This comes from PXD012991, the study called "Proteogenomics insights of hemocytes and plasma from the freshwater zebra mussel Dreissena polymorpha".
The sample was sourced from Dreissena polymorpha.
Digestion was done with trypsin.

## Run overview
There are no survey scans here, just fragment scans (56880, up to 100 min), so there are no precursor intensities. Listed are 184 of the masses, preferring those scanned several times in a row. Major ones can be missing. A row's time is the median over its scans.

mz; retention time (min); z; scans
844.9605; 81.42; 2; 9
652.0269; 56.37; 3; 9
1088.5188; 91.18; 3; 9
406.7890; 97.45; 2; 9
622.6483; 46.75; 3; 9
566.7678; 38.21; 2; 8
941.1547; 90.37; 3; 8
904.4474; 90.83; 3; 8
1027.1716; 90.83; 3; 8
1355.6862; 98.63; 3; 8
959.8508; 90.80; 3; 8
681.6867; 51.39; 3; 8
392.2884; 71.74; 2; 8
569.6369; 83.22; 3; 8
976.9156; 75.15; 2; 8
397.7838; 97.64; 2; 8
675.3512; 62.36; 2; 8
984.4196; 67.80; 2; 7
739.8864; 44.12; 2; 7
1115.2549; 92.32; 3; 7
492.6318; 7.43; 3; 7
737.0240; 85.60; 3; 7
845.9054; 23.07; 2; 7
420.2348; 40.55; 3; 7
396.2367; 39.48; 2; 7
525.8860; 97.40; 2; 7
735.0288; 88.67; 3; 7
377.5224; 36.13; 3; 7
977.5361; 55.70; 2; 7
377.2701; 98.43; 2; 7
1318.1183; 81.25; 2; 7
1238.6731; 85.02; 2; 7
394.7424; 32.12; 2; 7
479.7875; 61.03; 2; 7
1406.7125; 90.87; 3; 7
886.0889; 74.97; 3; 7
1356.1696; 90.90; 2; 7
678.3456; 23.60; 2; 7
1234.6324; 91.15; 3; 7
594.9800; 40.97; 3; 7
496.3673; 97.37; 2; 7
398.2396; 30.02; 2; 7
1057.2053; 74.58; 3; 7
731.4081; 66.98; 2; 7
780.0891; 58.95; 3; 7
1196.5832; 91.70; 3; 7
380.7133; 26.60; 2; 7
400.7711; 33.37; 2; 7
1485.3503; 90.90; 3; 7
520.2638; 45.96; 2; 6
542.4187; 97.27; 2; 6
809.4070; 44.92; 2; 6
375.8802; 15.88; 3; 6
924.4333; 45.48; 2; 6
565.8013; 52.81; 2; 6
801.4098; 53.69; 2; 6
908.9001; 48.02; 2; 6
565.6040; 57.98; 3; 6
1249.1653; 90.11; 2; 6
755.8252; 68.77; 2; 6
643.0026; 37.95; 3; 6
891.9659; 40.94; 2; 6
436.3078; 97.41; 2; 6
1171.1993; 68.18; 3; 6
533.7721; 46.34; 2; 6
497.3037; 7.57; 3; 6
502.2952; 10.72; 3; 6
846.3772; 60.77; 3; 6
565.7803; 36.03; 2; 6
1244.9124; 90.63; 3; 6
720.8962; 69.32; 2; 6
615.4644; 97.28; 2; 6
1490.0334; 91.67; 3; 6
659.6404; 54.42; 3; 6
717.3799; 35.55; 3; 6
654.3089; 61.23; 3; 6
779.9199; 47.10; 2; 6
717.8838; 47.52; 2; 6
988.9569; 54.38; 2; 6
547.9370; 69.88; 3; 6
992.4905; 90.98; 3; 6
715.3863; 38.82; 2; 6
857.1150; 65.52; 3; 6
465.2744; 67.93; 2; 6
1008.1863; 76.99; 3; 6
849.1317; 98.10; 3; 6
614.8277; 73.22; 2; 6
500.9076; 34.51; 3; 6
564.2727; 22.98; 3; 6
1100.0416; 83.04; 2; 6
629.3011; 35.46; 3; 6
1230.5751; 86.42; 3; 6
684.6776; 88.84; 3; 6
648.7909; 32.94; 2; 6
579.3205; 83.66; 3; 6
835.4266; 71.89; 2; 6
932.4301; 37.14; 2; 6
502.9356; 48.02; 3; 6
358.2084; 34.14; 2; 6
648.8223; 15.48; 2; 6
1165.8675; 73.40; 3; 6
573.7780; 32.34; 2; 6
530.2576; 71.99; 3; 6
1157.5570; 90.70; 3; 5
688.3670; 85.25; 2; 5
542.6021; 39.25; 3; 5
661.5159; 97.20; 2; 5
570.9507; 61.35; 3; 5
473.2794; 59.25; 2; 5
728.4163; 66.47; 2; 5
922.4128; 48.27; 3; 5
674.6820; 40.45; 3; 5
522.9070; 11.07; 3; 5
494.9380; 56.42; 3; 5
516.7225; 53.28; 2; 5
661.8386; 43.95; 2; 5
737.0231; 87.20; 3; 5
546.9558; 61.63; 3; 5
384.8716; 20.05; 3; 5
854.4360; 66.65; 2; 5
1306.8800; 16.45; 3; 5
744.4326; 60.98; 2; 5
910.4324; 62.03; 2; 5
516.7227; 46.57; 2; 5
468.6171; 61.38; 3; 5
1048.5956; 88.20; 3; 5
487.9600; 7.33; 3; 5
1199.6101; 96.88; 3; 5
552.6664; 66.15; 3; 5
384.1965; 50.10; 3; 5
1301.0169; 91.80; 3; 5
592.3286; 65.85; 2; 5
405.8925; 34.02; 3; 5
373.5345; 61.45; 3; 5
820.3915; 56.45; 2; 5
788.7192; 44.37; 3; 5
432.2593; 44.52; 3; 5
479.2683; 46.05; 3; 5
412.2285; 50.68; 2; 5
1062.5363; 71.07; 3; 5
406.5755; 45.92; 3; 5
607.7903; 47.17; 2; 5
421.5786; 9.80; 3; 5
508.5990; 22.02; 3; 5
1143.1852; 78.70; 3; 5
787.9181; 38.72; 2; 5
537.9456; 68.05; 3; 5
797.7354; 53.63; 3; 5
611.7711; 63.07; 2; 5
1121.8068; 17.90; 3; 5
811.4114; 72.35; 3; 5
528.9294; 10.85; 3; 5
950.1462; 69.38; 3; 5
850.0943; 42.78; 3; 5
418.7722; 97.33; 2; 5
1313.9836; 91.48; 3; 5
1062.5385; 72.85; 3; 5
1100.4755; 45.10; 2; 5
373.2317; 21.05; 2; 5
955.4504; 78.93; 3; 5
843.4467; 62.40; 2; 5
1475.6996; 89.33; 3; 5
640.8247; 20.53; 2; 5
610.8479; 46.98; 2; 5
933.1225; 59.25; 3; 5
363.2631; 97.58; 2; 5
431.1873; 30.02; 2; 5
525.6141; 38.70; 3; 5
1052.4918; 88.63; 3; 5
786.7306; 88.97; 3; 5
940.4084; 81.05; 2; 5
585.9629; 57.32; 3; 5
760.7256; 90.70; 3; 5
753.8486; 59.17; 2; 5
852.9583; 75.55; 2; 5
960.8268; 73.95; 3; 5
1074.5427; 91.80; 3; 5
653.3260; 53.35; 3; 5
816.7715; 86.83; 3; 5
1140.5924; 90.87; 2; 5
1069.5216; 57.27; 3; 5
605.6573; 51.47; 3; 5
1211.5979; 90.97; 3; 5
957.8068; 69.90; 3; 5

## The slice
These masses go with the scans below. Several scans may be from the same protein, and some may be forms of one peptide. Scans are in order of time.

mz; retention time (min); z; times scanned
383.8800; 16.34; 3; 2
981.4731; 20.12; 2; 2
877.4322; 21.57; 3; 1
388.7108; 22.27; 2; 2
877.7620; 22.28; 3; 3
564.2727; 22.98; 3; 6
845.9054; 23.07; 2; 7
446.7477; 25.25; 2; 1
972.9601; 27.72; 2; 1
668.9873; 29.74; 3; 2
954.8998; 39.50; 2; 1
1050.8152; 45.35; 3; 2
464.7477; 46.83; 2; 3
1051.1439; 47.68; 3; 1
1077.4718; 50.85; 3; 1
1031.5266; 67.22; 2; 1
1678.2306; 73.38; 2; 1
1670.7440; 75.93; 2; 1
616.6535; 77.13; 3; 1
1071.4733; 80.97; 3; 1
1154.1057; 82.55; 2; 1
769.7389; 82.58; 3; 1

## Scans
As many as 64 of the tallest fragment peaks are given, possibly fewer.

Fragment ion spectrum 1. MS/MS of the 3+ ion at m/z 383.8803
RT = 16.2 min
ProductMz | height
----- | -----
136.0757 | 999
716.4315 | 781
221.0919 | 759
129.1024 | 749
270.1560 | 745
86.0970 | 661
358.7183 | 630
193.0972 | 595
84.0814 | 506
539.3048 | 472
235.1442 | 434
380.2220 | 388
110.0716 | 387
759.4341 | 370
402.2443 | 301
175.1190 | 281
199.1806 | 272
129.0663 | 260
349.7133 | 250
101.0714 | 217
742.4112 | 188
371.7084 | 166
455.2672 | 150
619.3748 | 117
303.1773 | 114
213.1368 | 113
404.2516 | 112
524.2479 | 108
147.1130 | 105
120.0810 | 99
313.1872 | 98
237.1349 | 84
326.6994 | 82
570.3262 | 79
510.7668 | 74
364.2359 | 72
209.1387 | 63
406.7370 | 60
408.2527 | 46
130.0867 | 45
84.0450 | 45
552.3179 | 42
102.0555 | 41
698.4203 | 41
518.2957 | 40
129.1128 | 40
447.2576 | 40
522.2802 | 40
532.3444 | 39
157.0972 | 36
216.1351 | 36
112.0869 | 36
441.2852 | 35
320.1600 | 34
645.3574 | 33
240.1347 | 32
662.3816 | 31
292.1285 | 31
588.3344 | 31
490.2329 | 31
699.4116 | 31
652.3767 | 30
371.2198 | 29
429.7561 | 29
Best candidate: AGYVPSK[+43.0058]KEK
How sure: 45%
Other candidates: AGYVPSKK[+43.0058]EK (25%); something else (30%)
Same sequence; the site is what is uncertain.
Fragment annotation under the best match: 84.0450 imm(E-H2O) | 84.0814 imm(K-NH3) | 101.0714 a2 | 102.0555 imm(E) | 129.0663 b2 | 129.1024 y1-H2O | 130.0867 y1-NH3 | 136.0757 imm(Y) | 147.1130 y1 | 292.1285 b3 | 320.1600 internal GYV | 371.2198 y6-H2O++ | 371.7084 y6-NH3++ | 380.2220 y6++ | 404.2516 y3 | 429.7561 y7++ | 645.3574 y5-NH3 | 662.3816 y5 | 742.4112 y6-NH3 | 759.4341 y6

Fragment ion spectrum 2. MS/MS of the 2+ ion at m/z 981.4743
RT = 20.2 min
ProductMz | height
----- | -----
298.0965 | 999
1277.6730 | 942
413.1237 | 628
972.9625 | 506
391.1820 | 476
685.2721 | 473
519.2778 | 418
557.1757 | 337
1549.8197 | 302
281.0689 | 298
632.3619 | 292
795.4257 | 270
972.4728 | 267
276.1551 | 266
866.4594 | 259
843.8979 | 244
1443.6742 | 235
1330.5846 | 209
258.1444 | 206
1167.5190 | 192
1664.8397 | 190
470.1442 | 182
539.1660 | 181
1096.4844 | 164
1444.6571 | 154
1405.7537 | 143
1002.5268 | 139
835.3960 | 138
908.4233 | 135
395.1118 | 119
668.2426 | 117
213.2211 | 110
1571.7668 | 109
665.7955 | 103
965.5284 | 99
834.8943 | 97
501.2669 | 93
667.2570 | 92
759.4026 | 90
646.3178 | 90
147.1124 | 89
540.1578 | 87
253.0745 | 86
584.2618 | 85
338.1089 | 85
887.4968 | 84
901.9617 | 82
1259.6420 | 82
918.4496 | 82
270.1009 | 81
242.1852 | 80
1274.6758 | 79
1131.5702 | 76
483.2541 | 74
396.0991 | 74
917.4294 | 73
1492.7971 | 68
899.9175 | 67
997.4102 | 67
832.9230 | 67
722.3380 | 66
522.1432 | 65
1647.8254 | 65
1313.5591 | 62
Best candidate: C[+57.0215]HDGSKPSQVAYLKDEK
How sure: 99%
Other candidates: none
Fragment annotation: 147.1124 y1 | 242.1852 internal LK | 258.1444 y2-H2O | 270.1009 a2 | 276.1551 y2 | 298.0965 b2 | 391.1820 y3 | 395.1118 b3-H2O | 413.1237 b3 | 470.1442 b4 | 483.2541 internal PSQVA | 501.2669 y4-H2O | 519.2778 y4 | 539.1660 b5-H2O | 557.1757 b5 | 584.2618 b11++ | 632.3619 y5 | 646.3178 internal PSQVAY | 665.7955 b12++ | 667.2570 b6-H2O | 668.2426 b6-NH3 | 685.2721 b6 | 722.3380 b13++ | 795.4257 y6 | 832.9230 y15++ | 834.8943 b15-H2O++ | 835.3960 b15-H2O++ iso1 | 843.8979 b15++ | 866.4594 y7 | 908.4233 b16++ | 965.5284 y8 | 972.4728 parent-H2O++ | 972.9625 parent-NH3++ | 997.4102 b9 | 1096.4844 b10 | 1167.5190 b11 | 1277.6730 y11 | 1313.5591 b12-NH3 | 1330.5846 b12 | 1443.6742 b13 | 1492.7971 y13 | 1549.8197 y14 | 1571.7668 b14 | 1647.8254 y15-NH3 | 1664.8397 y15

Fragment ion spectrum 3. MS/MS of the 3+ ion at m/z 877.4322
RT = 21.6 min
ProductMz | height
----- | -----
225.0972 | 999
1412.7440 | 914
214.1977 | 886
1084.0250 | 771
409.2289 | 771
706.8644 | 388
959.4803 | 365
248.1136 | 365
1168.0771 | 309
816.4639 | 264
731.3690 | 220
Best candidate: HSAPAPQEASNGAPEVKEVNAHPHR
How sure: 90%
Other candidates: none
Fragment annotation: 225.0972 b2 | 409.2289 y3 | 706.8644 y12++ | 731.3690 y6 | 959.4803 y8 | 1084.0250 y20++ | 1168.0771 y22++ | 1412.7440 y12

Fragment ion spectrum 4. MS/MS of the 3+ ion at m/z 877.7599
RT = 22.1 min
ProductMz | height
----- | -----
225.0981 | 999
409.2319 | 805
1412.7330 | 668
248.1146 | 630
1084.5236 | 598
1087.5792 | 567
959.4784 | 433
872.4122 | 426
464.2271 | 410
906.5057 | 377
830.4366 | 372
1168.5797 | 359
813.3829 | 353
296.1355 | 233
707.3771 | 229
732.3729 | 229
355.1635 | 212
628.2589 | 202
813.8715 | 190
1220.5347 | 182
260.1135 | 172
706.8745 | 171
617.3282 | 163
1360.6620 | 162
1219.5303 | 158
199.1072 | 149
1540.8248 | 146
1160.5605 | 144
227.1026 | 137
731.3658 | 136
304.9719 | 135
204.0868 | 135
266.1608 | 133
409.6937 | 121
Compared with scan 3, this peptide measures about 0.98 Da heavier. Shared peaks include scan 3's b2, y3, y6, y8, y12 and y12++. Shifted by that mass, divided by the ion's charge: scan 3's y20++ to 1084.5236, y22++ to 1168.5797.
Best candidate: HSAPAPQEASN[+0.9840]GAPEVKEVNAHPHR
How sure: 90%
Other candidates: none
Fragment annotation: 199.1072 internal PE-CO | 225.0981 b2 | 227.1026 internal PE | 296.1355 b3 | 355.1635 internal PQE | 409.2319 y3 | 409.6937 b8++ | 464.2271 b5 | 617.3282 y5 | 628.2589 internal PQEASN[+0.9840] | 706.8745 y12++ | 707.3771 y12++ iso1 | 731.3658 y6 | 830.4366 y7 | 959.4784 y8 | 1084.5236 y20++ | 1087.5792 y9 | 1160.5605 b23++ | 1168.5797 y22++ | 1219.5303 b13 | 1220.5347 b13 iso1 | 1412.7330 y12 | 1540.8248 y14

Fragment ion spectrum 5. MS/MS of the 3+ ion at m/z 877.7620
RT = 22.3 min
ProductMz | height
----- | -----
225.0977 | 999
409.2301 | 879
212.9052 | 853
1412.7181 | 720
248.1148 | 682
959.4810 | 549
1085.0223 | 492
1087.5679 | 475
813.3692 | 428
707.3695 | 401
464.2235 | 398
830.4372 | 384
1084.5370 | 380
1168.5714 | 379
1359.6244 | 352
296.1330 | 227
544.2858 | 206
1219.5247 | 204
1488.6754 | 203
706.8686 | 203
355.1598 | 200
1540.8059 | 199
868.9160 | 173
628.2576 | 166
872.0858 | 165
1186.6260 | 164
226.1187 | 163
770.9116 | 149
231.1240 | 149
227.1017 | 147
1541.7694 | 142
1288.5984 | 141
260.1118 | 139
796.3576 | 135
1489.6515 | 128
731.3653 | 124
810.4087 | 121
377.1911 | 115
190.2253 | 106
The same precursor as scan 4 and at about the same time. Shared peaks include that scan's y7, y8, y9, y12, y12++, y14, y20++ and y22++.
Best candidate: HSAPAPQEASN[+0.9840]GAPEVKEVNAHPHR
How sure: 90%
Other candidates: none
Fragment annotation: 225.0977 b2 | 226.1187 internal PQ | 227.1017 internal PE | 296.1330 b3 | 355.1598 internal PQE | 409.2301 y3 | 464.2235 b5 | 544.2858 y9++ | 628.2576 internal PQEASN[+0.9840] | 706.8686 y12++ | 731.3653 y6 | 770.9116 y14++ | 830.4372 y7 | 872.0858 parent-NH3+++ | 959.4810 y8 | 1084.5370 y20++ | 1087.5679 y9 | 1168.5714 y22++ | 1186.6260 y10 | 1219.5247 b13 | 1412.7181 y12 | 1540.8059 y14

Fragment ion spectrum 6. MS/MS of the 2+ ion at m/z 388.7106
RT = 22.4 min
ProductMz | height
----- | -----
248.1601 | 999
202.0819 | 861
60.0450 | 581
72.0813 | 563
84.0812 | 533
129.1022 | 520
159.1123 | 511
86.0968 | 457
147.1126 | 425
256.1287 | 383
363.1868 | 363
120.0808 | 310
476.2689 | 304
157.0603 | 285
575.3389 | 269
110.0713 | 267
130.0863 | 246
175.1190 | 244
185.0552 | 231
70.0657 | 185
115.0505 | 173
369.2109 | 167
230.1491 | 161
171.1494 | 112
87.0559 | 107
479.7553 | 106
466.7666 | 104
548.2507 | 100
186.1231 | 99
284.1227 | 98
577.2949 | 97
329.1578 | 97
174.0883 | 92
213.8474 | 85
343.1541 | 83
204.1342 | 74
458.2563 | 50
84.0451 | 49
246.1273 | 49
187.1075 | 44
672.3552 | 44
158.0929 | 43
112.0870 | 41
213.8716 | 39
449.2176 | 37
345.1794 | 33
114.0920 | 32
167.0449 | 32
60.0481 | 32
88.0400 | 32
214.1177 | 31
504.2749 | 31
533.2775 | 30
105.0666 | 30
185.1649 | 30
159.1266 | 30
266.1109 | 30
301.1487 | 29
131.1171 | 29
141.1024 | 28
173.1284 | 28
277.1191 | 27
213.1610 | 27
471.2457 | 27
Best candidate: SNVLDTK
How sure: 99%
Other candidates: none
Fragment annotation: 60.0450 a1 | 72.0813 imm(V) | 84.0812 imm(K-NH3) | 86.0968 imm(L/I) | 87.0559 imm(N) | 88.0400 imm(D) | 129.1022 y1-H2O | 130.0863 y1-NH3 | 147.1126 y1 | 174.0883 a2 | 185.0552 b2-NH3 | 185.1649 internal VL-CO | 186.1231 internal NV-CO | 202.0819 b2 | 213.1610 internal VL | 214.1177 internal NV | 230.1491 y2-H2O | 248.1601 y2 | 284.1227 b3-NH3 | 301.1487 b3 | 345.1794 y3-H2O | 363.1868 y3 | 458.2563 y4-H2O | 476.2689 y4 | 575.3389 y5 | 672.3552 y6-NH3

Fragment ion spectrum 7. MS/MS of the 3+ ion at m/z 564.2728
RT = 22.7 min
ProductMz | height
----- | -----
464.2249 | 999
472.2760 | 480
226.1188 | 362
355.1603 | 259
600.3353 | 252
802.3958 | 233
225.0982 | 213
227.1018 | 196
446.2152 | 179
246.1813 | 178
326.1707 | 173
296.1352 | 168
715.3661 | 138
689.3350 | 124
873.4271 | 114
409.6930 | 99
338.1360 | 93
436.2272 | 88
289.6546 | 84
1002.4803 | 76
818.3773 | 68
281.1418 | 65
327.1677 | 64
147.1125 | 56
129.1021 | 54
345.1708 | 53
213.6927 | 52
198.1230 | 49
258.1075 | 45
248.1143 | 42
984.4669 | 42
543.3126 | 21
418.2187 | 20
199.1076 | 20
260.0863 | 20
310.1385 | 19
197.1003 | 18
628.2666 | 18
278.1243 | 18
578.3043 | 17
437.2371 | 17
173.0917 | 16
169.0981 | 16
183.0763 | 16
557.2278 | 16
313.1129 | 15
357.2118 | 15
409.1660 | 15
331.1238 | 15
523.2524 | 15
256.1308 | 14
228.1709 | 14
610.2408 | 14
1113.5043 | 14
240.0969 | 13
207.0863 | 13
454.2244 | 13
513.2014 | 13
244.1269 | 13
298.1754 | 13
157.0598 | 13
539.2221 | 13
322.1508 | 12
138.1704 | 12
Relative to scan 4, this peptide measures about 940.46 Da lighter. Shared peaks include scan 4's b2, b3, b5 and b8++. Shifted by that mass: scan 4's y9 to 147.1125 (y1 here), y12 to 472.2760 (y4 here).
Best candidate: HSAPAPQEASN[+0.9840]GAPEVK
How sure: 99%
Other candidates: none
Fragment annotation: 129.1021 y1-H2O | 147.1125 y1 | 169.0981 internal AP | 197.1003 b4++ | 198.1230 internal PQ-CO | 199.1076 internal PE-CO | 207.0863 b2-H2O | 225.0982 b2 | 226.1188 internal PQ | 227.1018 internal PE | 228.1709 y2-H2O | 240.0969 internal QE-H2O | 246.1813 y2 | 256.1308 internal SAP | 258.1075 internal QE | 260.0863 internal SN[+0.9840]G | 278.1243 b3-H2O | 281.1418 b6++ | 296.1352 b3 | 326.1707 internal PEV | 327.1677 internal SAPA | 331.1238 internal ASN[+0.9840]G | 345.1708 b7++ | 355.1603 internal PQE | 357.2118 y3-H2O | 409.6930 b8++ | 436.2272 a5 | 446.2152 b5-H2O | 464.2249 b5 | 472.2760 y4 | 523.2524 internal PAPQE | 543.3126 y5 | 600.3353 y6 | 689.3350 b7 | 715.3661 y7 | 802.3958 y8 | 818.3773 b8 | 873.4271 y9 | 984.4669 y10-H2O | 1002.4803 y10 | 1113.5043 y11-NH3

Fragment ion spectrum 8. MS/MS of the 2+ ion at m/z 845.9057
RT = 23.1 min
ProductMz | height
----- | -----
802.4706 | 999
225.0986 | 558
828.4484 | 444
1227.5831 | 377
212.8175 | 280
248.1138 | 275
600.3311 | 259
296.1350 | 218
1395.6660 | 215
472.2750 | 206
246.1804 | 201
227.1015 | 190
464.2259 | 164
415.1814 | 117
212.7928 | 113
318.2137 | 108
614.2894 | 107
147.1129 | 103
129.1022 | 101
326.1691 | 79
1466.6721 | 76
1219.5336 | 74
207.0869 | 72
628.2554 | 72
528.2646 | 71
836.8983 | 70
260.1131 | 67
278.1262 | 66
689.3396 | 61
The same neutral mass as scan 7, at another charge and at about the same time. The peaks in common include scan 7's b2, b3, b5, b7, y1, y2, y4 and y6.
Best candidate: HSAPAPQEASN[+0.9840]GAPEVK
How sure: 95%
Other candidates: none
Fragment annotation: 129.1022 y1-H2O | 147.1129 y1 | 207.0869 b2-H2O | 225.0986 b2 | 227.1015 internal PE | 246.1804 y2 | 278.1262 b3-H2O | 296.1350 b3 | 326.1691 internal PEV | 464.2259 b5 | 472.2750 y4 | 600.3311 y6 | 614.2894 y12++ | 628.2554 internal PQEASN[+0.9840] | 689.3396 b7 | 836.8983 parent-H2O++ | 1219.5336 b13 | 1227.5831 y12 | 1395.6660 y14

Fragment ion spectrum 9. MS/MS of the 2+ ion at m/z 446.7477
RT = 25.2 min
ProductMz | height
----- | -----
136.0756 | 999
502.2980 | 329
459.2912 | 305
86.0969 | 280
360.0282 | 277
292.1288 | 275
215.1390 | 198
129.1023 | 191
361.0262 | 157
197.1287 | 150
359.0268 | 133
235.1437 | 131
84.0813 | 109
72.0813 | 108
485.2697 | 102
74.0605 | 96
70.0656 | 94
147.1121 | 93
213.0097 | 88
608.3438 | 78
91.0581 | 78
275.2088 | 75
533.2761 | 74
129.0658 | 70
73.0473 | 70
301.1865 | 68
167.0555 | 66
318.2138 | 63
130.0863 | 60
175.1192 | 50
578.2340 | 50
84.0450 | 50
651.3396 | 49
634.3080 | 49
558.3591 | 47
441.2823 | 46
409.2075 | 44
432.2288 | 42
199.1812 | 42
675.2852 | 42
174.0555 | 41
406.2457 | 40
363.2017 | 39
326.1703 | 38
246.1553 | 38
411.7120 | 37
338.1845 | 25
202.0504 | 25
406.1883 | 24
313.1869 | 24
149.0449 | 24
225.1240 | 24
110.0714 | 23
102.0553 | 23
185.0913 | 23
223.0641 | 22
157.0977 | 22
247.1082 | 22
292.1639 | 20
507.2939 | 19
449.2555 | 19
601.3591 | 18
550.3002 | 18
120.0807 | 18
Best candidate: AGYVPSK[+43.0058]K
How sure: 85%
Other candidates: something else (15%)
Fragment annotation: 70.0656 imm(P) | 72.0813 imm(V) | 84.0813 imm(K-NH3) | 129.0658 b2 | 129.1023 y1-H2O | 130.0863 y1-NH3 | 136.0756 imm(Y) | 147.1121 y1 | 292.1288 b3 | 301.1865 y5++ | 318.2138 y2 | 485.2697 y4-NH3 | 502.2980 y4

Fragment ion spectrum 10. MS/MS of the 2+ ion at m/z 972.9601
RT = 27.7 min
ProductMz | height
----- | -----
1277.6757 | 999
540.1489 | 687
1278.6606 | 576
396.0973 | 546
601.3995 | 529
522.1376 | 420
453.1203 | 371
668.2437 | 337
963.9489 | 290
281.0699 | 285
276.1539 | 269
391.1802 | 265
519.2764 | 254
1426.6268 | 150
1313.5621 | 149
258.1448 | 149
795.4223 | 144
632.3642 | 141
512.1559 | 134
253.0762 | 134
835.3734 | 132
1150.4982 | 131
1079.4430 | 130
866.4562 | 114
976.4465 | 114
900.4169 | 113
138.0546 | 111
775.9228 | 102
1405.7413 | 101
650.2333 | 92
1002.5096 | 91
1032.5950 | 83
Compared with scan 2, the neutral mass is about 17.03 Da lighter. Recurring here: scan 2's y2, y3, y4, y5, y6, y7 and y11. Moved by the same mass: that scan's b2 to 281.0699, b3 to 396.0973, b4 to 453.1203, b5 to 540.1489, b6 to 668.2437.
Best candidate: C[+39.9949]HDGSKPSQVAYLKDEK
How sure: 75%
Other candidates: something else (25%)
Fragment annotation: 253.0762 a2 | 258.1448 y2-H2O | 276.1539 y2 | 281.0699 b2 | 391.1802 y3 | 396.0973 b3 | 453.1203 b4 | 512.1559 a5 | 519.2764 y4 | 522.1376 b5-H2O | 540.1489 b5 | 632.3642 y5 | 650.2333 b6-H2O | 668.2437 b6 | 795.4223 y6 | 835.3734 b15++ | 866.4562 y7 | 963.9489 parent-H2O++ | 1079.4430 b10 | 1150.4982 b11 | 1277.6757 y11 | 1313.5621 b12 | 1405.7413 y12 | 1426.6268 b13

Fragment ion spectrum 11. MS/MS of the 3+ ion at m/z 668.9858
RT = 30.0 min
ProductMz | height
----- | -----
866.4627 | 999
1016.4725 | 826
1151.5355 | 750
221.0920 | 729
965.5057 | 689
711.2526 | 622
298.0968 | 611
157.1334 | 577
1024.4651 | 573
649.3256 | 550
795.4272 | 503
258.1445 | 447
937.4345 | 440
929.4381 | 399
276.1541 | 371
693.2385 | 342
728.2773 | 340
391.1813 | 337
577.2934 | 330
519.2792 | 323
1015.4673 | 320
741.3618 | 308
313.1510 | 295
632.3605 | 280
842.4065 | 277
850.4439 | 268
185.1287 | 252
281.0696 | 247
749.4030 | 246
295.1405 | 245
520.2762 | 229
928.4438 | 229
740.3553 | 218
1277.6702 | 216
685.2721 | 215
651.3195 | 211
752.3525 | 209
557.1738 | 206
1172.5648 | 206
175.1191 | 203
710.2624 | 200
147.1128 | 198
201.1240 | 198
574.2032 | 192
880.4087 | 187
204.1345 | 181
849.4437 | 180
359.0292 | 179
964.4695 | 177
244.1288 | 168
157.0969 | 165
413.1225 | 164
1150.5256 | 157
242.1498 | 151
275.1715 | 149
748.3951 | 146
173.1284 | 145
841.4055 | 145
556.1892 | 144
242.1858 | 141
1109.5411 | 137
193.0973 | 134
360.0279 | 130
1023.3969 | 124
Against scan 2, the neutral mass is about 43.00 Da heavier. Shared peaks include that scan's y1, y2, y3, y4, y5, y6, y7 and y11. Shifted by that mass: scan 2's b6 to 728.2773.
Best candidate: C[+57.0215]HDGSK[+43.0058]PSQVAYLKDEK
How sure: 90%
Other candidates: none
Fragment annotation: 147.1128 y1 | 258.1445 y2-H2O | 276.1541 y2 | 295.1405 internal PSQ-H2O | 298.0968 b2 | 313.1510 internal PSQ | 391.1813 y3 | 413.1225 b3 | 519.2792 y4 | 520.2762 internal YLKD | 557.1738 b5 | 632.3605 y5 | 710.2624 b6-H2O | 711.2526 b6-NH3 | 728.2773 b6 | 795.4272 y6 | 849.4437 y7-NH3 | 866.4627 y7 | 1023.3969 b9-NH3 | 1277.6702 y11

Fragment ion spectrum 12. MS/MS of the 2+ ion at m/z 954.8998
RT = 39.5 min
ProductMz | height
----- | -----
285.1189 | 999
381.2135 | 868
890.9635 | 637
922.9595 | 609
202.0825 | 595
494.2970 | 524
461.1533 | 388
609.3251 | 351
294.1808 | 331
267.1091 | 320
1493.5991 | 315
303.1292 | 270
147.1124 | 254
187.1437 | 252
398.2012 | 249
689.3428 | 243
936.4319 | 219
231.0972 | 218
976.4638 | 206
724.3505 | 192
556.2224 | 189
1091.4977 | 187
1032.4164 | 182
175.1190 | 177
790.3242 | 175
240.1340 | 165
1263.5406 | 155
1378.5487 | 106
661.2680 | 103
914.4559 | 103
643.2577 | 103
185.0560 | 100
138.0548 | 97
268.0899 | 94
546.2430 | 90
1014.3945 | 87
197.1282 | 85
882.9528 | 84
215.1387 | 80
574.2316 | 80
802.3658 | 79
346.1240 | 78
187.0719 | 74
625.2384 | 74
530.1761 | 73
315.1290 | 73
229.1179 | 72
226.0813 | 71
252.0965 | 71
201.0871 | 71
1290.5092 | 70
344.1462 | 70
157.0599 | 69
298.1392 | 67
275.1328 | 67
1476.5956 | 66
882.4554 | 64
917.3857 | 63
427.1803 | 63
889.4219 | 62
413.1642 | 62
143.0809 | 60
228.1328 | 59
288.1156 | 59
Best candidate: NSTIDDGN[+0.9840]DSAEKVEENA
How sure: 98%
Other candidates: none
Fragment annotation: 185.0560 b2-NH3 | 187.0719 y2-NH3 | 202.0825 b2 | 275.1328 a3 | 285.1189 b3-H2O | 303.1292 b3 | 315.1290 y3-H2O | 344.1462 internal IDD | 398.2012 b4-H2O | 546.2430 y10++ | 689.3428 y6 | 889.4219 y8 | 976.4638 y9 | 1091.4977 y10 | 1263.5406 y12 | 1378.5487 y13 | 1493.5991 y14

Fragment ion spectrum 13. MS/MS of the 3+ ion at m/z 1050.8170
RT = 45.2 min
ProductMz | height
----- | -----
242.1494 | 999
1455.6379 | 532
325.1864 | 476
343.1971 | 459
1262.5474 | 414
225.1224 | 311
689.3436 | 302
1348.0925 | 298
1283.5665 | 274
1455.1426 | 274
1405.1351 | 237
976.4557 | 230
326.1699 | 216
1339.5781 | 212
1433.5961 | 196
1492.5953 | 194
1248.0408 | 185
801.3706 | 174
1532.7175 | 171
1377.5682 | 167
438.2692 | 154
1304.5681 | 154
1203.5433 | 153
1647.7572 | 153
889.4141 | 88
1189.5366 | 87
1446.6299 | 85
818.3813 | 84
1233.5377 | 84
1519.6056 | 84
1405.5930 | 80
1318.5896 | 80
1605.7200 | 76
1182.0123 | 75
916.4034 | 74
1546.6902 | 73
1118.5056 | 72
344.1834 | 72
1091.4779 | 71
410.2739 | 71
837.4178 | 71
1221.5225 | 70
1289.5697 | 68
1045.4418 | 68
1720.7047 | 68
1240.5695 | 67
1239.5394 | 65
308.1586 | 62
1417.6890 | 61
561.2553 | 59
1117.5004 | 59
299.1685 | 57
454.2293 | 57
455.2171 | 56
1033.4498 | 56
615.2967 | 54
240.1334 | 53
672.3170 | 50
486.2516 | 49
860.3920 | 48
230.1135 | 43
Relative to scan 12, this peptide measures about 1241.64 Da heavier. The peaks in common include scan 12's y6, y8, y9 and y10.
Best candidate: LQTLEASTENRNSTIDDGNDSAEKVEENA
How sure: 99%
Other candidates: none
Fragment annotation: 225.1224 b2-NH3 | 230.1135 internal QT | 242.1494 b2 | 325.1864 b3-H2O | 326.1699 b3-NH3 | 343.1971 b3 | 344.1834 internal TLE | 438.2692 b4-H2O | 486.2516 internal EKVE | 561.2553 y5 | 672.3170 y6-NH3 | 689.3436 y6 | 801.3706 y7-NH3 | 818.3813 y7 | 889.4141 y8 | 976.4557 y9 | 1091.4779 y10 | 1239.5394 y23-NH3++ | 1248.0408 y23++ | 1262.5474 y12 | 1283.5665 y24++ | 1339.5781 y25-NH3++ | 1348.0925 y25++ | 1377.5682 y13 | 1446.6299 y27-NH3++ | 1455.1426 y27++ | 1455.6379 y27++ iso1 | 1492.5953 y14

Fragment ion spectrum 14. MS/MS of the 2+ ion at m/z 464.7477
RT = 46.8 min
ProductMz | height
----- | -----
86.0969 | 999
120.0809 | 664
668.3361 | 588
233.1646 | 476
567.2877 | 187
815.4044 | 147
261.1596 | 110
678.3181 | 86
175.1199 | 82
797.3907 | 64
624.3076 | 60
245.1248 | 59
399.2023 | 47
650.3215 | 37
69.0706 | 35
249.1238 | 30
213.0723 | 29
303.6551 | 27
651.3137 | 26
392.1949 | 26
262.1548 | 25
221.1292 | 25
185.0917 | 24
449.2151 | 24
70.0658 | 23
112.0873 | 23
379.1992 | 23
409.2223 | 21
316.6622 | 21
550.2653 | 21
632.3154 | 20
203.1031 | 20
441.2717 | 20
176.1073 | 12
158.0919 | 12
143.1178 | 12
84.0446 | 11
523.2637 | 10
Best candidate: IFTTGFSR
How sure: 99%
Other candidates: none
Fragment annotation: 86.0969 imm(L/I) | 112.0873 imm(R-NH3) | 120.0809 imm(F) | 158.0919 y1-NH3 | 175.1199 y1 | 185.0917 internal TT-H2O | 203.1031 internal TT | 221.1292 internal FT-CO | 233.1646 a2 | 245.1248 y2-NH3 | 249.1238 internal FT | 261.1596 b2 | 392.1949 y3-NH3 | 399.2023 y7-H2O++ | 409.2223 y3 | 449.2151 y4-NH3 | 550.2653 y5-NH3 | 567.2877 y5 | 650.3215 y6-H2O | 651.3137 y6-NH3 | 668.3361 y6 | 797.3907 y7-H2O | 815.4044 y7

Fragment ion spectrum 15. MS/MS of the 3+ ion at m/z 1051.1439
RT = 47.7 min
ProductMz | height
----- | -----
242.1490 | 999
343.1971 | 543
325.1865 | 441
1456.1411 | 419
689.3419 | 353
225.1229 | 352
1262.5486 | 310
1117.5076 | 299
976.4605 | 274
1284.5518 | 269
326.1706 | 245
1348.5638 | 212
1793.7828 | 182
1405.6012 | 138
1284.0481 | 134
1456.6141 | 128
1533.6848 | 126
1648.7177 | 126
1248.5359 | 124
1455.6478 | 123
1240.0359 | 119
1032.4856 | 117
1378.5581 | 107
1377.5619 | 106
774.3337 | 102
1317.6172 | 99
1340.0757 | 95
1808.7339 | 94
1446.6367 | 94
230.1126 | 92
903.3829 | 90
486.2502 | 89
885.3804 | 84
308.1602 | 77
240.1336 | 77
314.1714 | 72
Best candidate: LQTLEASTEN[+0.9840]RNSTIDDGNDSAEKVEENA
How sure: 35%
Other candidates: LQTLEASTENRN[+0.9840]STIDDGNDSAEKVEENA (35%); LQTLEASTENRNSTIDDGN[+0.9840]DSAEKVEENA (5%); something else (25%)
Same sequence; the site is what is uncertain.
Fragment annotation under the best match: 225.1229 b2-NH3 | 230.1126 internal QT | 242.1490 b2 | 314.1714 internal LEA | 325.1865 b3-H2O | 326.1706 b3-NH3 | 343.1971 b3 | 689.3419 y6 | 976.4605 y9 | 1240.0359 y23-NH3++ | 1248.5359 y23++ | 1262.5486 y12 | 1284.0481 y24++ | 1284.5518 y24++ iso1 | 1340.0757 y25-NH3++ | 1348.5638 y25++ | 1377.5619 y13 | 1378.5581 y13 iso1 | 1446.6367 y27-H2O++ | 1455.6478 y27++ | 1793.7828 y17

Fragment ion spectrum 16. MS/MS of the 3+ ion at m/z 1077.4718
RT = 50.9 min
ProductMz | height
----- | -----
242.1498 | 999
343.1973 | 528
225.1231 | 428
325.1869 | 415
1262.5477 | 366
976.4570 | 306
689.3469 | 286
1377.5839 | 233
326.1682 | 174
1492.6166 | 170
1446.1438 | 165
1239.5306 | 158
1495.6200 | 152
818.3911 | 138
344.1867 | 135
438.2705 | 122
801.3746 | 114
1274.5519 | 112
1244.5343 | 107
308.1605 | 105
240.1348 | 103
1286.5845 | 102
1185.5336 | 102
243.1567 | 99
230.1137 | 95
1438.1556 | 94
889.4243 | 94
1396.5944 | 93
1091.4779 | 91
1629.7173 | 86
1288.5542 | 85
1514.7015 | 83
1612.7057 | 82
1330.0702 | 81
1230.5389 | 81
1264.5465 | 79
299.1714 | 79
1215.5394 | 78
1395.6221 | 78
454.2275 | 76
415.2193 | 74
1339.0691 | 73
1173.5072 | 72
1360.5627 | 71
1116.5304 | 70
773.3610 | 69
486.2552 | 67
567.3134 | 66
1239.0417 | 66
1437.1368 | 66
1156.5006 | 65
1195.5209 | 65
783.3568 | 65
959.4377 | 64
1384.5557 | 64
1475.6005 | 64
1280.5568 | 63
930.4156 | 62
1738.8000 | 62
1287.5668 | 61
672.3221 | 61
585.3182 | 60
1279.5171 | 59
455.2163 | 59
Compared with scan 13, this peptide measures about 79.96 Da heavier. Shared peaks include that scan's b3, y6, y7, y8, y9, y10, y12 and y13.
Best candidate: LQTLEASTENRNS[+79.9663]TIDDGNDSAEKVEENA
How sure: 50%
Other candidates: LQTLEAST[+79.9663]ENRNSTIDDGNDSAEKVEENA (25%); LQTLEASTENRNST[+79.9663]IDDGNDSAEKVEENA (10%); LQTLEAS[+79.9663]TENRNSTIDDGNDSAEKVEENA (5%)
Same sequence; the site is what is uncertain.
Fragment annotation under the best match: 225.1231 b2-NH3 | 230.1137 internal QT | 242.1498 b2 | 325.1869 b3-H2O | 326.1682 b3-NH3 | 343.1973 b3 | 415.2193 internal TLEA | 438.2705 b4-H2O | 486.2552 internal EKVE | 567.3134 b5-H2O | 585.3182 b5 | 672.3221 y6-NH3 | 689.3469 y6 | 818.3911 y7 | 889.4243 y8 | 959.4377 y9-NH3 | 976.4570 y9 | 1091.4779 y10 | 1195.5209 y22-H3PO4++ | 1239.0417 y23-H3PO4++ | 1244.5343 y12-H2O | 1262.5477 y12 | 1274.5519 y24-H3PO4++ | 1279.5171 y23-NH3++ | 1286.5845 b24-H3PO4++ | 1339.0691 y25-H3PO4++ | 1377.5839 y13 | 1395.6221 y26-H3PO4++ | 1446.1438 y27-H3PO4++ | 1738.8000 b15

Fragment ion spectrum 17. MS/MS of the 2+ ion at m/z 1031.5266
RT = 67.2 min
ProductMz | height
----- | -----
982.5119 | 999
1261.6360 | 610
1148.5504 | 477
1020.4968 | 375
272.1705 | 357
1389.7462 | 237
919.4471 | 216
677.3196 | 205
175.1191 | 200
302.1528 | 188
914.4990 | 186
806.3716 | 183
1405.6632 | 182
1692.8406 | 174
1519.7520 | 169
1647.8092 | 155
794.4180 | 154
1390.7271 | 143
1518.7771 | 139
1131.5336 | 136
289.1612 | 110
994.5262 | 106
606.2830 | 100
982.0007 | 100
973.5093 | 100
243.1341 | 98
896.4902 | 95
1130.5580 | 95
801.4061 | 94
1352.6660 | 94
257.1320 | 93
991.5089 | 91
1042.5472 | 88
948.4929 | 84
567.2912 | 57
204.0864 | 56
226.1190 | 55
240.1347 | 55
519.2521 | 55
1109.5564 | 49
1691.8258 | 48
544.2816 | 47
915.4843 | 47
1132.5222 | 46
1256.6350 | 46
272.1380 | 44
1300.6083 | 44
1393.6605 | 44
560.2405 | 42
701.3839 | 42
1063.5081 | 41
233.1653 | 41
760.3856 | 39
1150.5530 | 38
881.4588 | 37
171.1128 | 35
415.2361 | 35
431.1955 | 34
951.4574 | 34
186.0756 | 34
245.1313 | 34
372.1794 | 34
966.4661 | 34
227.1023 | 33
Best candidate: IGMLEEKLQTLEASTENR
How sure: 99%
Other candidates: none
Fragment annotation: 171.1128 b2 | 175.1191 y1 | 243.1341 internal LE | 245.1313 internal ML | 272.1380 y2-NH3 | 289.1612 y2 | 302.1528 b3 | 415.2361 b4 | 431.1955 internal GMLE | 519.2521 y4 | 544.2816 b5 | 606.2830 y5 | 677.3196 y6 | 806.3716 y7 | 896.4902 b8-H2O | 914.4990 b8 | 919.4471 y8 | 966.4661 y17-NH3++ | 1020.4968 y9 | 1042.5472 b9 | 1131.5336 y10-NH3 | 1148.5504 y10 | 1261.6360 y11 | 1518.7771 y13 | 1647.8092 y14

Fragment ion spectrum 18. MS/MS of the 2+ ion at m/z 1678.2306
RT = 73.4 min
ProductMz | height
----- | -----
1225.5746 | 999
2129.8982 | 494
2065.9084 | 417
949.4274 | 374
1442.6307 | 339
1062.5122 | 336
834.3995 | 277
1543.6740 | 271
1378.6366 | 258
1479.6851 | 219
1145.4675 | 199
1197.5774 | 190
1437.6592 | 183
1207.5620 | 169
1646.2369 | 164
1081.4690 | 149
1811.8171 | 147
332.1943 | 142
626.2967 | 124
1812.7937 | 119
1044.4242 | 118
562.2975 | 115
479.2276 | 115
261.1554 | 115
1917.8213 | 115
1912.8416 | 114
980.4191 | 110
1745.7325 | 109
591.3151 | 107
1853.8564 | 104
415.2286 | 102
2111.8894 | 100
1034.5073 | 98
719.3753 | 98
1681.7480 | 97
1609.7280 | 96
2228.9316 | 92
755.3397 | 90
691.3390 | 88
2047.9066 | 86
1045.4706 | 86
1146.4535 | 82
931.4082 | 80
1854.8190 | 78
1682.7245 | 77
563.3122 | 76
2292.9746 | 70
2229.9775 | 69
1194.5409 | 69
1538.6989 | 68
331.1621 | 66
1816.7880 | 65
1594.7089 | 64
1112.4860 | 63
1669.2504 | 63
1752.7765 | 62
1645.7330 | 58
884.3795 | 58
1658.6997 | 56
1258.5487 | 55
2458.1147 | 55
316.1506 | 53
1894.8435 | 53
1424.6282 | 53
Best candidate: KSDLFQDDLYPDTASDTPSLTC[+57.0215]EEFM[+15.9949]AGGK at M+1
How sure: 99%
Other candidates: none
Fragment annotation: 261.1554 y3 | 316.1506 internal SDL | 331.1621 b3 | 332.1943 y4 | 415.2286 y5-CH4SO | 479.2276 y5 | 562.2975 y6-CH4SO | 591.3151 b5 | 626.2967 y6 | 691.3390 y7-CH4SO | 719.3753 b6 | 755.3397 y7 | 834.3995 b7 | 884.3795 y8 | 931.4082 b8-H2O | 949.4274 b8 | 980.4191 y9-CH4SO | 1044.4242 y9 | 1045.4706 b9-NH3 | 1062.5122 b9 | 1081.4690 y10-CH4SO | 1145.4675 y10 | 1194.5409 y22-H2O++ | 1197.5774 a10 | 1207.5620 b10-H2O | 1225.5746 b10 | 1258.5487 y11 | 1378.6366 y13-CH4SO | 1424.6282 y13-H2O | 1437.6592 b12 | 1442.6307 y13 | 1479.6851 y14-CH4SO | 1538.6989 b13 | 1543.6740 y14 | 1594.7089 y15-CH4SO | 1609.7280 b14 | 1645.7330 parent-CH4SO++ | 1646.2369 parent-CH4SO++ iso1 | 1658.6997 y15 | 1669.2504 parent-NH3++ | 1681.7480 y16-CH4SO | 1745.7325 y16 | 1752.7765 y17-CH4SO | 1811.8171 b16 | 1816.7880 y17 | 1894.8435 b17-H2O | 1912.8416 b17 | 1917.8213 y18 | 2065.9084 y20-CH4SO | 2111.8894 y20-H2O | 2129.8982 y20 | 2292.9746 y21

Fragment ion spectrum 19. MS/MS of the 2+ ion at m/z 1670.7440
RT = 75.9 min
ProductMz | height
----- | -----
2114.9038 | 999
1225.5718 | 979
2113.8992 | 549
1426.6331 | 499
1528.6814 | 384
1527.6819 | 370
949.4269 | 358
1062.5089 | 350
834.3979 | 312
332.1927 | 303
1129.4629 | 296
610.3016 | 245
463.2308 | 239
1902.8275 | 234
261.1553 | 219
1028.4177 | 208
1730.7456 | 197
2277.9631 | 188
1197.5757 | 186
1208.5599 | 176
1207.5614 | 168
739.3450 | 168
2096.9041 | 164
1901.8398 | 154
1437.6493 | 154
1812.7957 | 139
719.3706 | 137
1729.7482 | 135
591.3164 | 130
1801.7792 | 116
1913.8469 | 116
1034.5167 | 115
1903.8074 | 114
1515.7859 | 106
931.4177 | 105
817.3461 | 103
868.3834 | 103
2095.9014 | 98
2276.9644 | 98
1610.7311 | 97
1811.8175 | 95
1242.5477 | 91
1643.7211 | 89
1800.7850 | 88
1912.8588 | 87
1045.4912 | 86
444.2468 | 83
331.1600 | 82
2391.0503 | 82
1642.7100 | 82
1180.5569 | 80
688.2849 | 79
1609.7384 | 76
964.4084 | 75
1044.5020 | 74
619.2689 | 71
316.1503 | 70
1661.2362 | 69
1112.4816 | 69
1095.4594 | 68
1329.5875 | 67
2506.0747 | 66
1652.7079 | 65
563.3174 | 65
Best candidate: KSDLFQDDLYPDTASDTPSLTC[+57.0215]EEFMAGGK at M+2
How sure: 99%
Other candidates: none
Fragment annotation: 261.1553 y3 | 316.1503 internal SDL | 331.1600 b3 | 332.1927 y4 | 444.2468 b4 | 463.2308 y5 | 563.3174 a5 | 591.3164 b5 | 610.3016 y6 | 719.3706 b6 | 739.3450 y7 | 834.3979 b7 | 868.3834 y8 | 931.4177 b8-H2O | 949.4269 b8 | 1028.4177 y9 | 1034.5167 a9 | 1044.5020 b9-H2O | 1045.4912 b9-NH3 | 1062.5089 b9 | 1129.4629 y10 | 1197.5757 a10 | 1207.5614 b10-H2O | 1208.5599 b10-NH3 | 1225.5718 b10 | 1242.5477 y11 | 1329.5875 y12 | 1426.6331 y13 | 1437.6493 b12 | 1527.6819 y14 | 1528.6814 y14 iso1 | 1609.7384 b14 | 1610.7311 b14 iso1 | 1642.7100 y15 | 1643.7211 y15 iso1 | 1661.2362 parent-NH3++ | 1729.7482 y16 | 1730.7456 y16 iso1 | 1800.7850 y17 | 1801.7792 y17 iso1 | 1901.8398 y18 | 1902.8275 y18 iso1 | 1912.8588 b17 | 1913.8469 b17 iso1 | 2095.9014 y20-H2O | 2096.9041 y20-H2O iso1 | 2113.8992 y20 | 2114.9038 y20 iso1 | 2276.9644 y21 | 2277.9631 y21 iso1

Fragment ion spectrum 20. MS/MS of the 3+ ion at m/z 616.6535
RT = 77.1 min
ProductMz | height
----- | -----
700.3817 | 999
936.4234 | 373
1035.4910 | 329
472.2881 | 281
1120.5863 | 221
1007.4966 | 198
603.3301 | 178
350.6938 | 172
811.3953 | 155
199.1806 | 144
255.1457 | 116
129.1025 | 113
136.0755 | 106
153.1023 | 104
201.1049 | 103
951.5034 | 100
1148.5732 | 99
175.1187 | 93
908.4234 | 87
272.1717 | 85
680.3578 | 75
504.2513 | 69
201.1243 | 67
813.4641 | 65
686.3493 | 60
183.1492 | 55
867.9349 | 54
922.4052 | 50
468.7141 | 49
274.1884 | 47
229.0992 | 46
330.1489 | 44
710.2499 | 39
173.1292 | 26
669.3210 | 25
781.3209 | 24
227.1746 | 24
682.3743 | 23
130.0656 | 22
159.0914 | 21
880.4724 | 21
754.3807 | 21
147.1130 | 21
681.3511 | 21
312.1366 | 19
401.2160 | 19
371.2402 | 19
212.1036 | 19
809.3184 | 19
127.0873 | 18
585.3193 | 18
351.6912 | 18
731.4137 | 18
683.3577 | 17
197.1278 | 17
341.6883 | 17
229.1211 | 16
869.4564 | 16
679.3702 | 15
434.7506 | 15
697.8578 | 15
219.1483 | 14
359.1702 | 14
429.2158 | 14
Best candidate: LLNNGLC[+57.0215]EVIPMTVPR, carrying a sodium ion in place of a proton (+21.982 Da) at an undetermined site
How sure: 90%
Other candidates: none
Fragment annotation: 173.1292 internal TV-CO | 175.1187 y1 | 197.1278 internal VP | 199.1806 a2 | 201.1049 internal PM-CO | 201.1243 internal TV | 227.1746 b2 | 229.0992 internal PM | 255.1457 y2-NH3 | 272.1717 y2 | 312.1366 internal PMT-H2O | 330.1489 internal PMT | 341.6883 y6-H2O++ | 350.6938 y6++ | 371.2402 y3 | 429.2158 internal PMTV | 472.2881 y4 | 585.3193 y5-H2O | 603.3301 y5 | 682.3743 y6-H2O | 683.3577 y6-NH3 | 700.3817 y6 | 811.3953 y14++ | 813.4641 y7 | 867.9349 y15++ | 908.4234 a8 | 936.4234 b8 | 1007.4966 a9 | 1035.4910 b9 | 1120.5863 a10 | 1148.5732 b10

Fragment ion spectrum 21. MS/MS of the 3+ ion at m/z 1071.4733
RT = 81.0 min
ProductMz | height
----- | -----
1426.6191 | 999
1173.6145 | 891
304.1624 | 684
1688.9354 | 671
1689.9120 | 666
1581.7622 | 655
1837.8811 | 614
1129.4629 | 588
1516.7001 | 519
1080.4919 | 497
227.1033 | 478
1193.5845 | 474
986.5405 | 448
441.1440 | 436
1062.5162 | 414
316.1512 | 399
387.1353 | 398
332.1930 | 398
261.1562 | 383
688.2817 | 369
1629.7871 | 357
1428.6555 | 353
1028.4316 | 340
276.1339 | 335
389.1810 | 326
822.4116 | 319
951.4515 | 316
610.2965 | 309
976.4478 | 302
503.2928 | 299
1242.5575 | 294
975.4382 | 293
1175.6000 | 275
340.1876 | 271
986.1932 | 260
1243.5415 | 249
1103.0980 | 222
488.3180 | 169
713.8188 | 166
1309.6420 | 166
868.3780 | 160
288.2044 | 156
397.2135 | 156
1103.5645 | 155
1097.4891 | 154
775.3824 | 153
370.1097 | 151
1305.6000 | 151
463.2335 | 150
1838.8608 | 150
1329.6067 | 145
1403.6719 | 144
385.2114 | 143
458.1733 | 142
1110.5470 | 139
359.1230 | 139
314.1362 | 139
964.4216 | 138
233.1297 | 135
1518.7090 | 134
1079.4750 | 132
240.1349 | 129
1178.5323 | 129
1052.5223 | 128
Best candidate: SDLFQDDLYPDTASDTPSLTC[+57.0215]EEFMAGGK at M+2
How sure: 90%
Other candidates: none
Fragment annotation: 261.1562 y3 | 314.1362 internal PDT | 316.1512 b3 | 332.1930 y4 | 359.1230 internal QDD | 463.2335 y5 | 610.2965 y6 | 688.2817 b6-H2O | 713.8188 y13++ | 868.3780 y8 | 1028.4316 y9 | 1079.4750 b9-H2O | 1097.4891 b9 | 1129.4629 y10 | 1242.5575 y11 | 1329.6067 y12 | 1426.6191 y13

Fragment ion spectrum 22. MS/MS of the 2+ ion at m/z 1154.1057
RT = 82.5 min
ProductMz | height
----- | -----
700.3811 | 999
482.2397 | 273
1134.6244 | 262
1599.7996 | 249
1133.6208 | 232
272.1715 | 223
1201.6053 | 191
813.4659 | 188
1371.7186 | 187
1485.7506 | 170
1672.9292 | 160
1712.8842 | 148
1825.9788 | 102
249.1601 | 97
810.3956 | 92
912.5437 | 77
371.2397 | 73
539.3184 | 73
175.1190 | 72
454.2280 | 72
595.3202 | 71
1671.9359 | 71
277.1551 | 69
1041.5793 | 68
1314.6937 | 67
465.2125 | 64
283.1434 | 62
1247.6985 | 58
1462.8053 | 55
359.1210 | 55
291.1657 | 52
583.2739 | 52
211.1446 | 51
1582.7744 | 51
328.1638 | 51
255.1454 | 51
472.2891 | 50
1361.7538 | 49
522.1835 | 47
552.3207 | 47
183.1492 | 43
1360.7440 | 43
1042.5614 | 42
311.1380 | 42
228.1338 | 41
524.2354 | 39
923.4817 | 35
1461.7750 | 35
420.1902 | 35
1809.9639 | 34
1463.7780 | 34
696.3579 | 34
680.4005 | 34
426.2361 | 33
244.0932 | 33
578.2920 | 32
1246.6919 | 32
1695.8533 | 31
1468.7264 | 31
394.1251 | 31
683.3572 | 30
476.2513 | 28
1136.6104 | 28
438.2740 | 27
Relative to scan 20, the neutral mass is about 459.26 Da heavier. Recurring here: that scan's y1, y2, y3, y4, y6 and y7.
Best candidate: FYK[+43.0058]LLNNGLC[+57.0215]EVIPMTVPR
How sure: 90%
Other candidates: none
Fragment annotation: 175.1190 y1 | 183.1492 internal IP-CO | 211.1446 internal IP | 228.1338 internal LN | 255.1454 y2-NH3 | 272.1715 y2 | 283.1434 a2 | 311.1380 b2 | 371.2397 y3 | 465.2125 b3-NH3 | 472.2891 y4 | 482.2397 b3 | 578.2920 b4-NH3 | 595.3202 b4 | 683.3572 y6-NH3 | 700.3811 y6 | 813.4659 y7 | 912.5437 y8 | 1041.5793 y9 | 1201.6053 y10 | 1314.6937 y11 | 1371.7186 y12 | 1468.7264 y13-NH3 | 1485.7506 y13 | 1582.7744 y14-NH3 | 1599.7996 y14 | 1695.8533 y15-NH3 | 1712.8842 y15 | 1825.9788 y16

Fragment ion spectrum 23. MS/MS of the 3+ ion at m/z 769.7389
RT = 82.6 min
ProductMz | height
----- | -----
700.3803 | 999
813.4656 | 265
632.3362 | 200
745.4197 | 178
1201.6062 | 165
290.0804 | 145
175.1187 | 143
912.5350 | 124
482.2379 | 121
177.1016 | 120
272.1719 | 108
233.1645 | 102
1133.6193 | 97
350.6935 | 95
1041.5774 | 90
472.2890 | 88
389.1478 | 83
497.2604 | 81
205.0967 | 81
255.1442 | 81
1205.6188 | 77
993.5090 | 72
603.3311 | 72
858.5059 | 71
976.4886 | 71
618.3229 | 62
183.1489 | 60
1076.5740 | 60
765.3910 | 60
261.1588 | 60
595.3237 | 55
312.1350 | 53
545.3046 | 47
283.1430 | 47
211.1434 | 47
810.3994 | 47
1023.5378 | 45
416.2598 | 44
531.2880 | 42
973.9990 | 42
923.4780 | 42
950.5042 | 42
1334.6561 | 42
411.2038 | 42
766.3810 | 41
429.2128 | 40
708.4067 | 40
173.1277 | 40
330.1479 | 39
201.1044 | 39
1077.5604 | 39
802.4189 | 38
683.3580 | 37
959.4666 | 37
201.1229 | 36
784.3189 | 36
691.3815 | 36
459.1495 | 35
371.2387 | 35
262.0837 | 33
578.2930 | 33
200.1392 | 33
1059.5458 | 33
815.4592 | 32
Same neutral mass as scan 22, in a different charge state and at about the same time. Shared peaks include that scan's y2, y3, y4, y6, y7, y8, y9 and y10.
Best candidate: FYK[+43.0058]LLNNGLC[+57.0215]EVIPMTVPR
How sure: 70%
Other candidates: [+43.0058]-FYKLLNNGLC[+57.0215]EVIPMTVPR (15%)
Same sequence; the site is what is uncertain.
Fragment annotation under the best match: 173.1277 internal TV-CO | 175.1187 y1 | 183.1489 internal IP-CO | 201.1229 internal TV | 211.1434 internal IP | 255.1442 y2-NH3 | 262.0837 internal C[+57.0215]E-CO | 272.1719 y2 | 283.1430 a2 | 290.0804 internal C[+57.0215]E | 312.1350 internal PMT-H2O | 330.1479 internal PMT | 350.6935 y6++ | 371.2387 y3 | 389.1478 internal C[+57.0215]EV | 429.2128 internal PMTV | 472.2890 y4 | 482.2379 b3 | 497.2604 b8++ | 578.2930 b4-NH3 | 595.3237 b4 | 603.3311 y5 | 683.3580 y6-NH3 | 691.3815 b5-NH3 | 700.3803 y6 | 708.4067 b5 | 813.4656 y7 | 912.5350 y8 | 976.4886 b8-NH3 | 993.5090 b8 | 1041.5774 y9 | 1201.6062 y10

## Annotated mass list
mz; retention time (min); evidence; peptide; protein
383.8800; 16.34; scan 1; AGYVPSK[+43.0058]KEK (only a guess); Coronin (A0A9D4EDQ1), if the peptide is right
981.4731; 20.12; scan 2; C[+57.0215]HDGSKPSQVAYLKDEK; Coronin (A0A9D4EDQ1)
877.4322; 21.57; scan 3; HSAPAPQEASNGAPEVKEVNAHPHR; Coronin (A0A9D4EDQ1)
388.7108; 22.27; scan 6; SNVLDTK; Coronin (A0A9D4EDQ1)
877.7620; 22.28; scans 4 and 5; HSAPAPQEASN[+0.9840]GAPEVKEVNAHPHR; Coronin (A0A9D4EDQ1)
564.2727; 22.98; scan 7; HSAPAPQEASN[+0.9840]GAPEVK; Coronin (A0A9D4EDQ1)
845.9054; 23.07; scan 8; HSAPAPQEASN[+0.9840]GAPEVK; Coronin (A0A9D4EDQ1)
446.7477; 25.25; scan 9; AGYVPSK[+43.0058]K; Coronin (A0A9D4EDQ1)
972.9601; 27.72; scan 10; C[+39.9949]HDGSKPSQVAYLKDEK (uncertain); Coronin (A0A9D4EDQ1), if the peptide is right
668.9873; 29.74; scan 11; C[+57.0215]HDGSK[+43.0058]PSQVAYLKDEK; Coronin (A0A9D4EDQ1)
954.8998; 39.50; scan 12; NSTIDDGN[+0.9840]DSAEKVEENA; Coronin (A0A9D4EDQ1)
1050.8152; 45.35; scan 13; LQTLEASTENRNSTIDDGNDSAEKVEENA; Coronin (A0A9D4EDQ1)
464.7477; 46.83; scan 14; IFTTGFSR; Coronin (A0A9D4EDQ1)
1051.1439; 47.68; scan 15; LQTLEASTEN[+0.9840]RNSTIDDGNDSAEKVEENA (only a guess); Coronin (A0A9D4EDQ1), if the peptide is right
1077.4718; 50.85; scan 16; LQTLEASTENRNS[+79.9663]TIDDGNDSAEKVEENA (site uncertain); Coronin (A0A9D4EDQ1)
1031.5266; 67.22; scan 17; IGMLEEKLQTLEASTENR; Coronin (A0A9D4EDQ1)
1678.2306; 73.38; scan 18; KSDLFQDDLYPDTASDTPSLTC[+57.0215]EEFM[+15.9949]AGGK at M+1; Coronin (A0A9D4EDQ1)
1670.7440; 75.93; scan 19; KSDLFQDDLYPDTASDTPSLTC[+57.0215]EEFMAGGK at M+2; Coronin (A0A9D4EDQ1)
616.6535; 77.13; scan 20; LLNNGLC[+57.0215]EVIPMTVPR plus a sodium ion in place of a proton (+21.982 Da), site not determined; Coronin (A0A9D4EDQ1)
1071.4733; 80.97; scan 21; SDLFQDDLYPDTASDTPSLTC[+57.0215]EEFMAGGK at M+2; Coronin (A0A9D4EDQ1)
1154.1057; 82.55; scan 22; FYK[+43.0058]LLNNGLC[+57.0215]EVIPMTVPR; Coronin (A0A9D4EDQ1)
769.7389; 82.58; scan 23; FYK[+43.0058]LLNNGLC[+57.0215]EVIPMTVPR (site uncertain); Coronin (A0A9D4EDQ1)

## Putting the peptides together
- Scans 2, 3, 4, 5, 6, 7, 8, 9, 11, 12, 13, 14, 16, 17, 18, 19, 20, 21, 22 and 23: 13 peptides of Coronin (DPMN_178952, A0A9D4EDQ1). These scans cover residues 214-238, 334-382, 393-400, 409-415, 426-450 and 526-561 of its 561 residues. Scans 1, 10 and 15 may belong here too.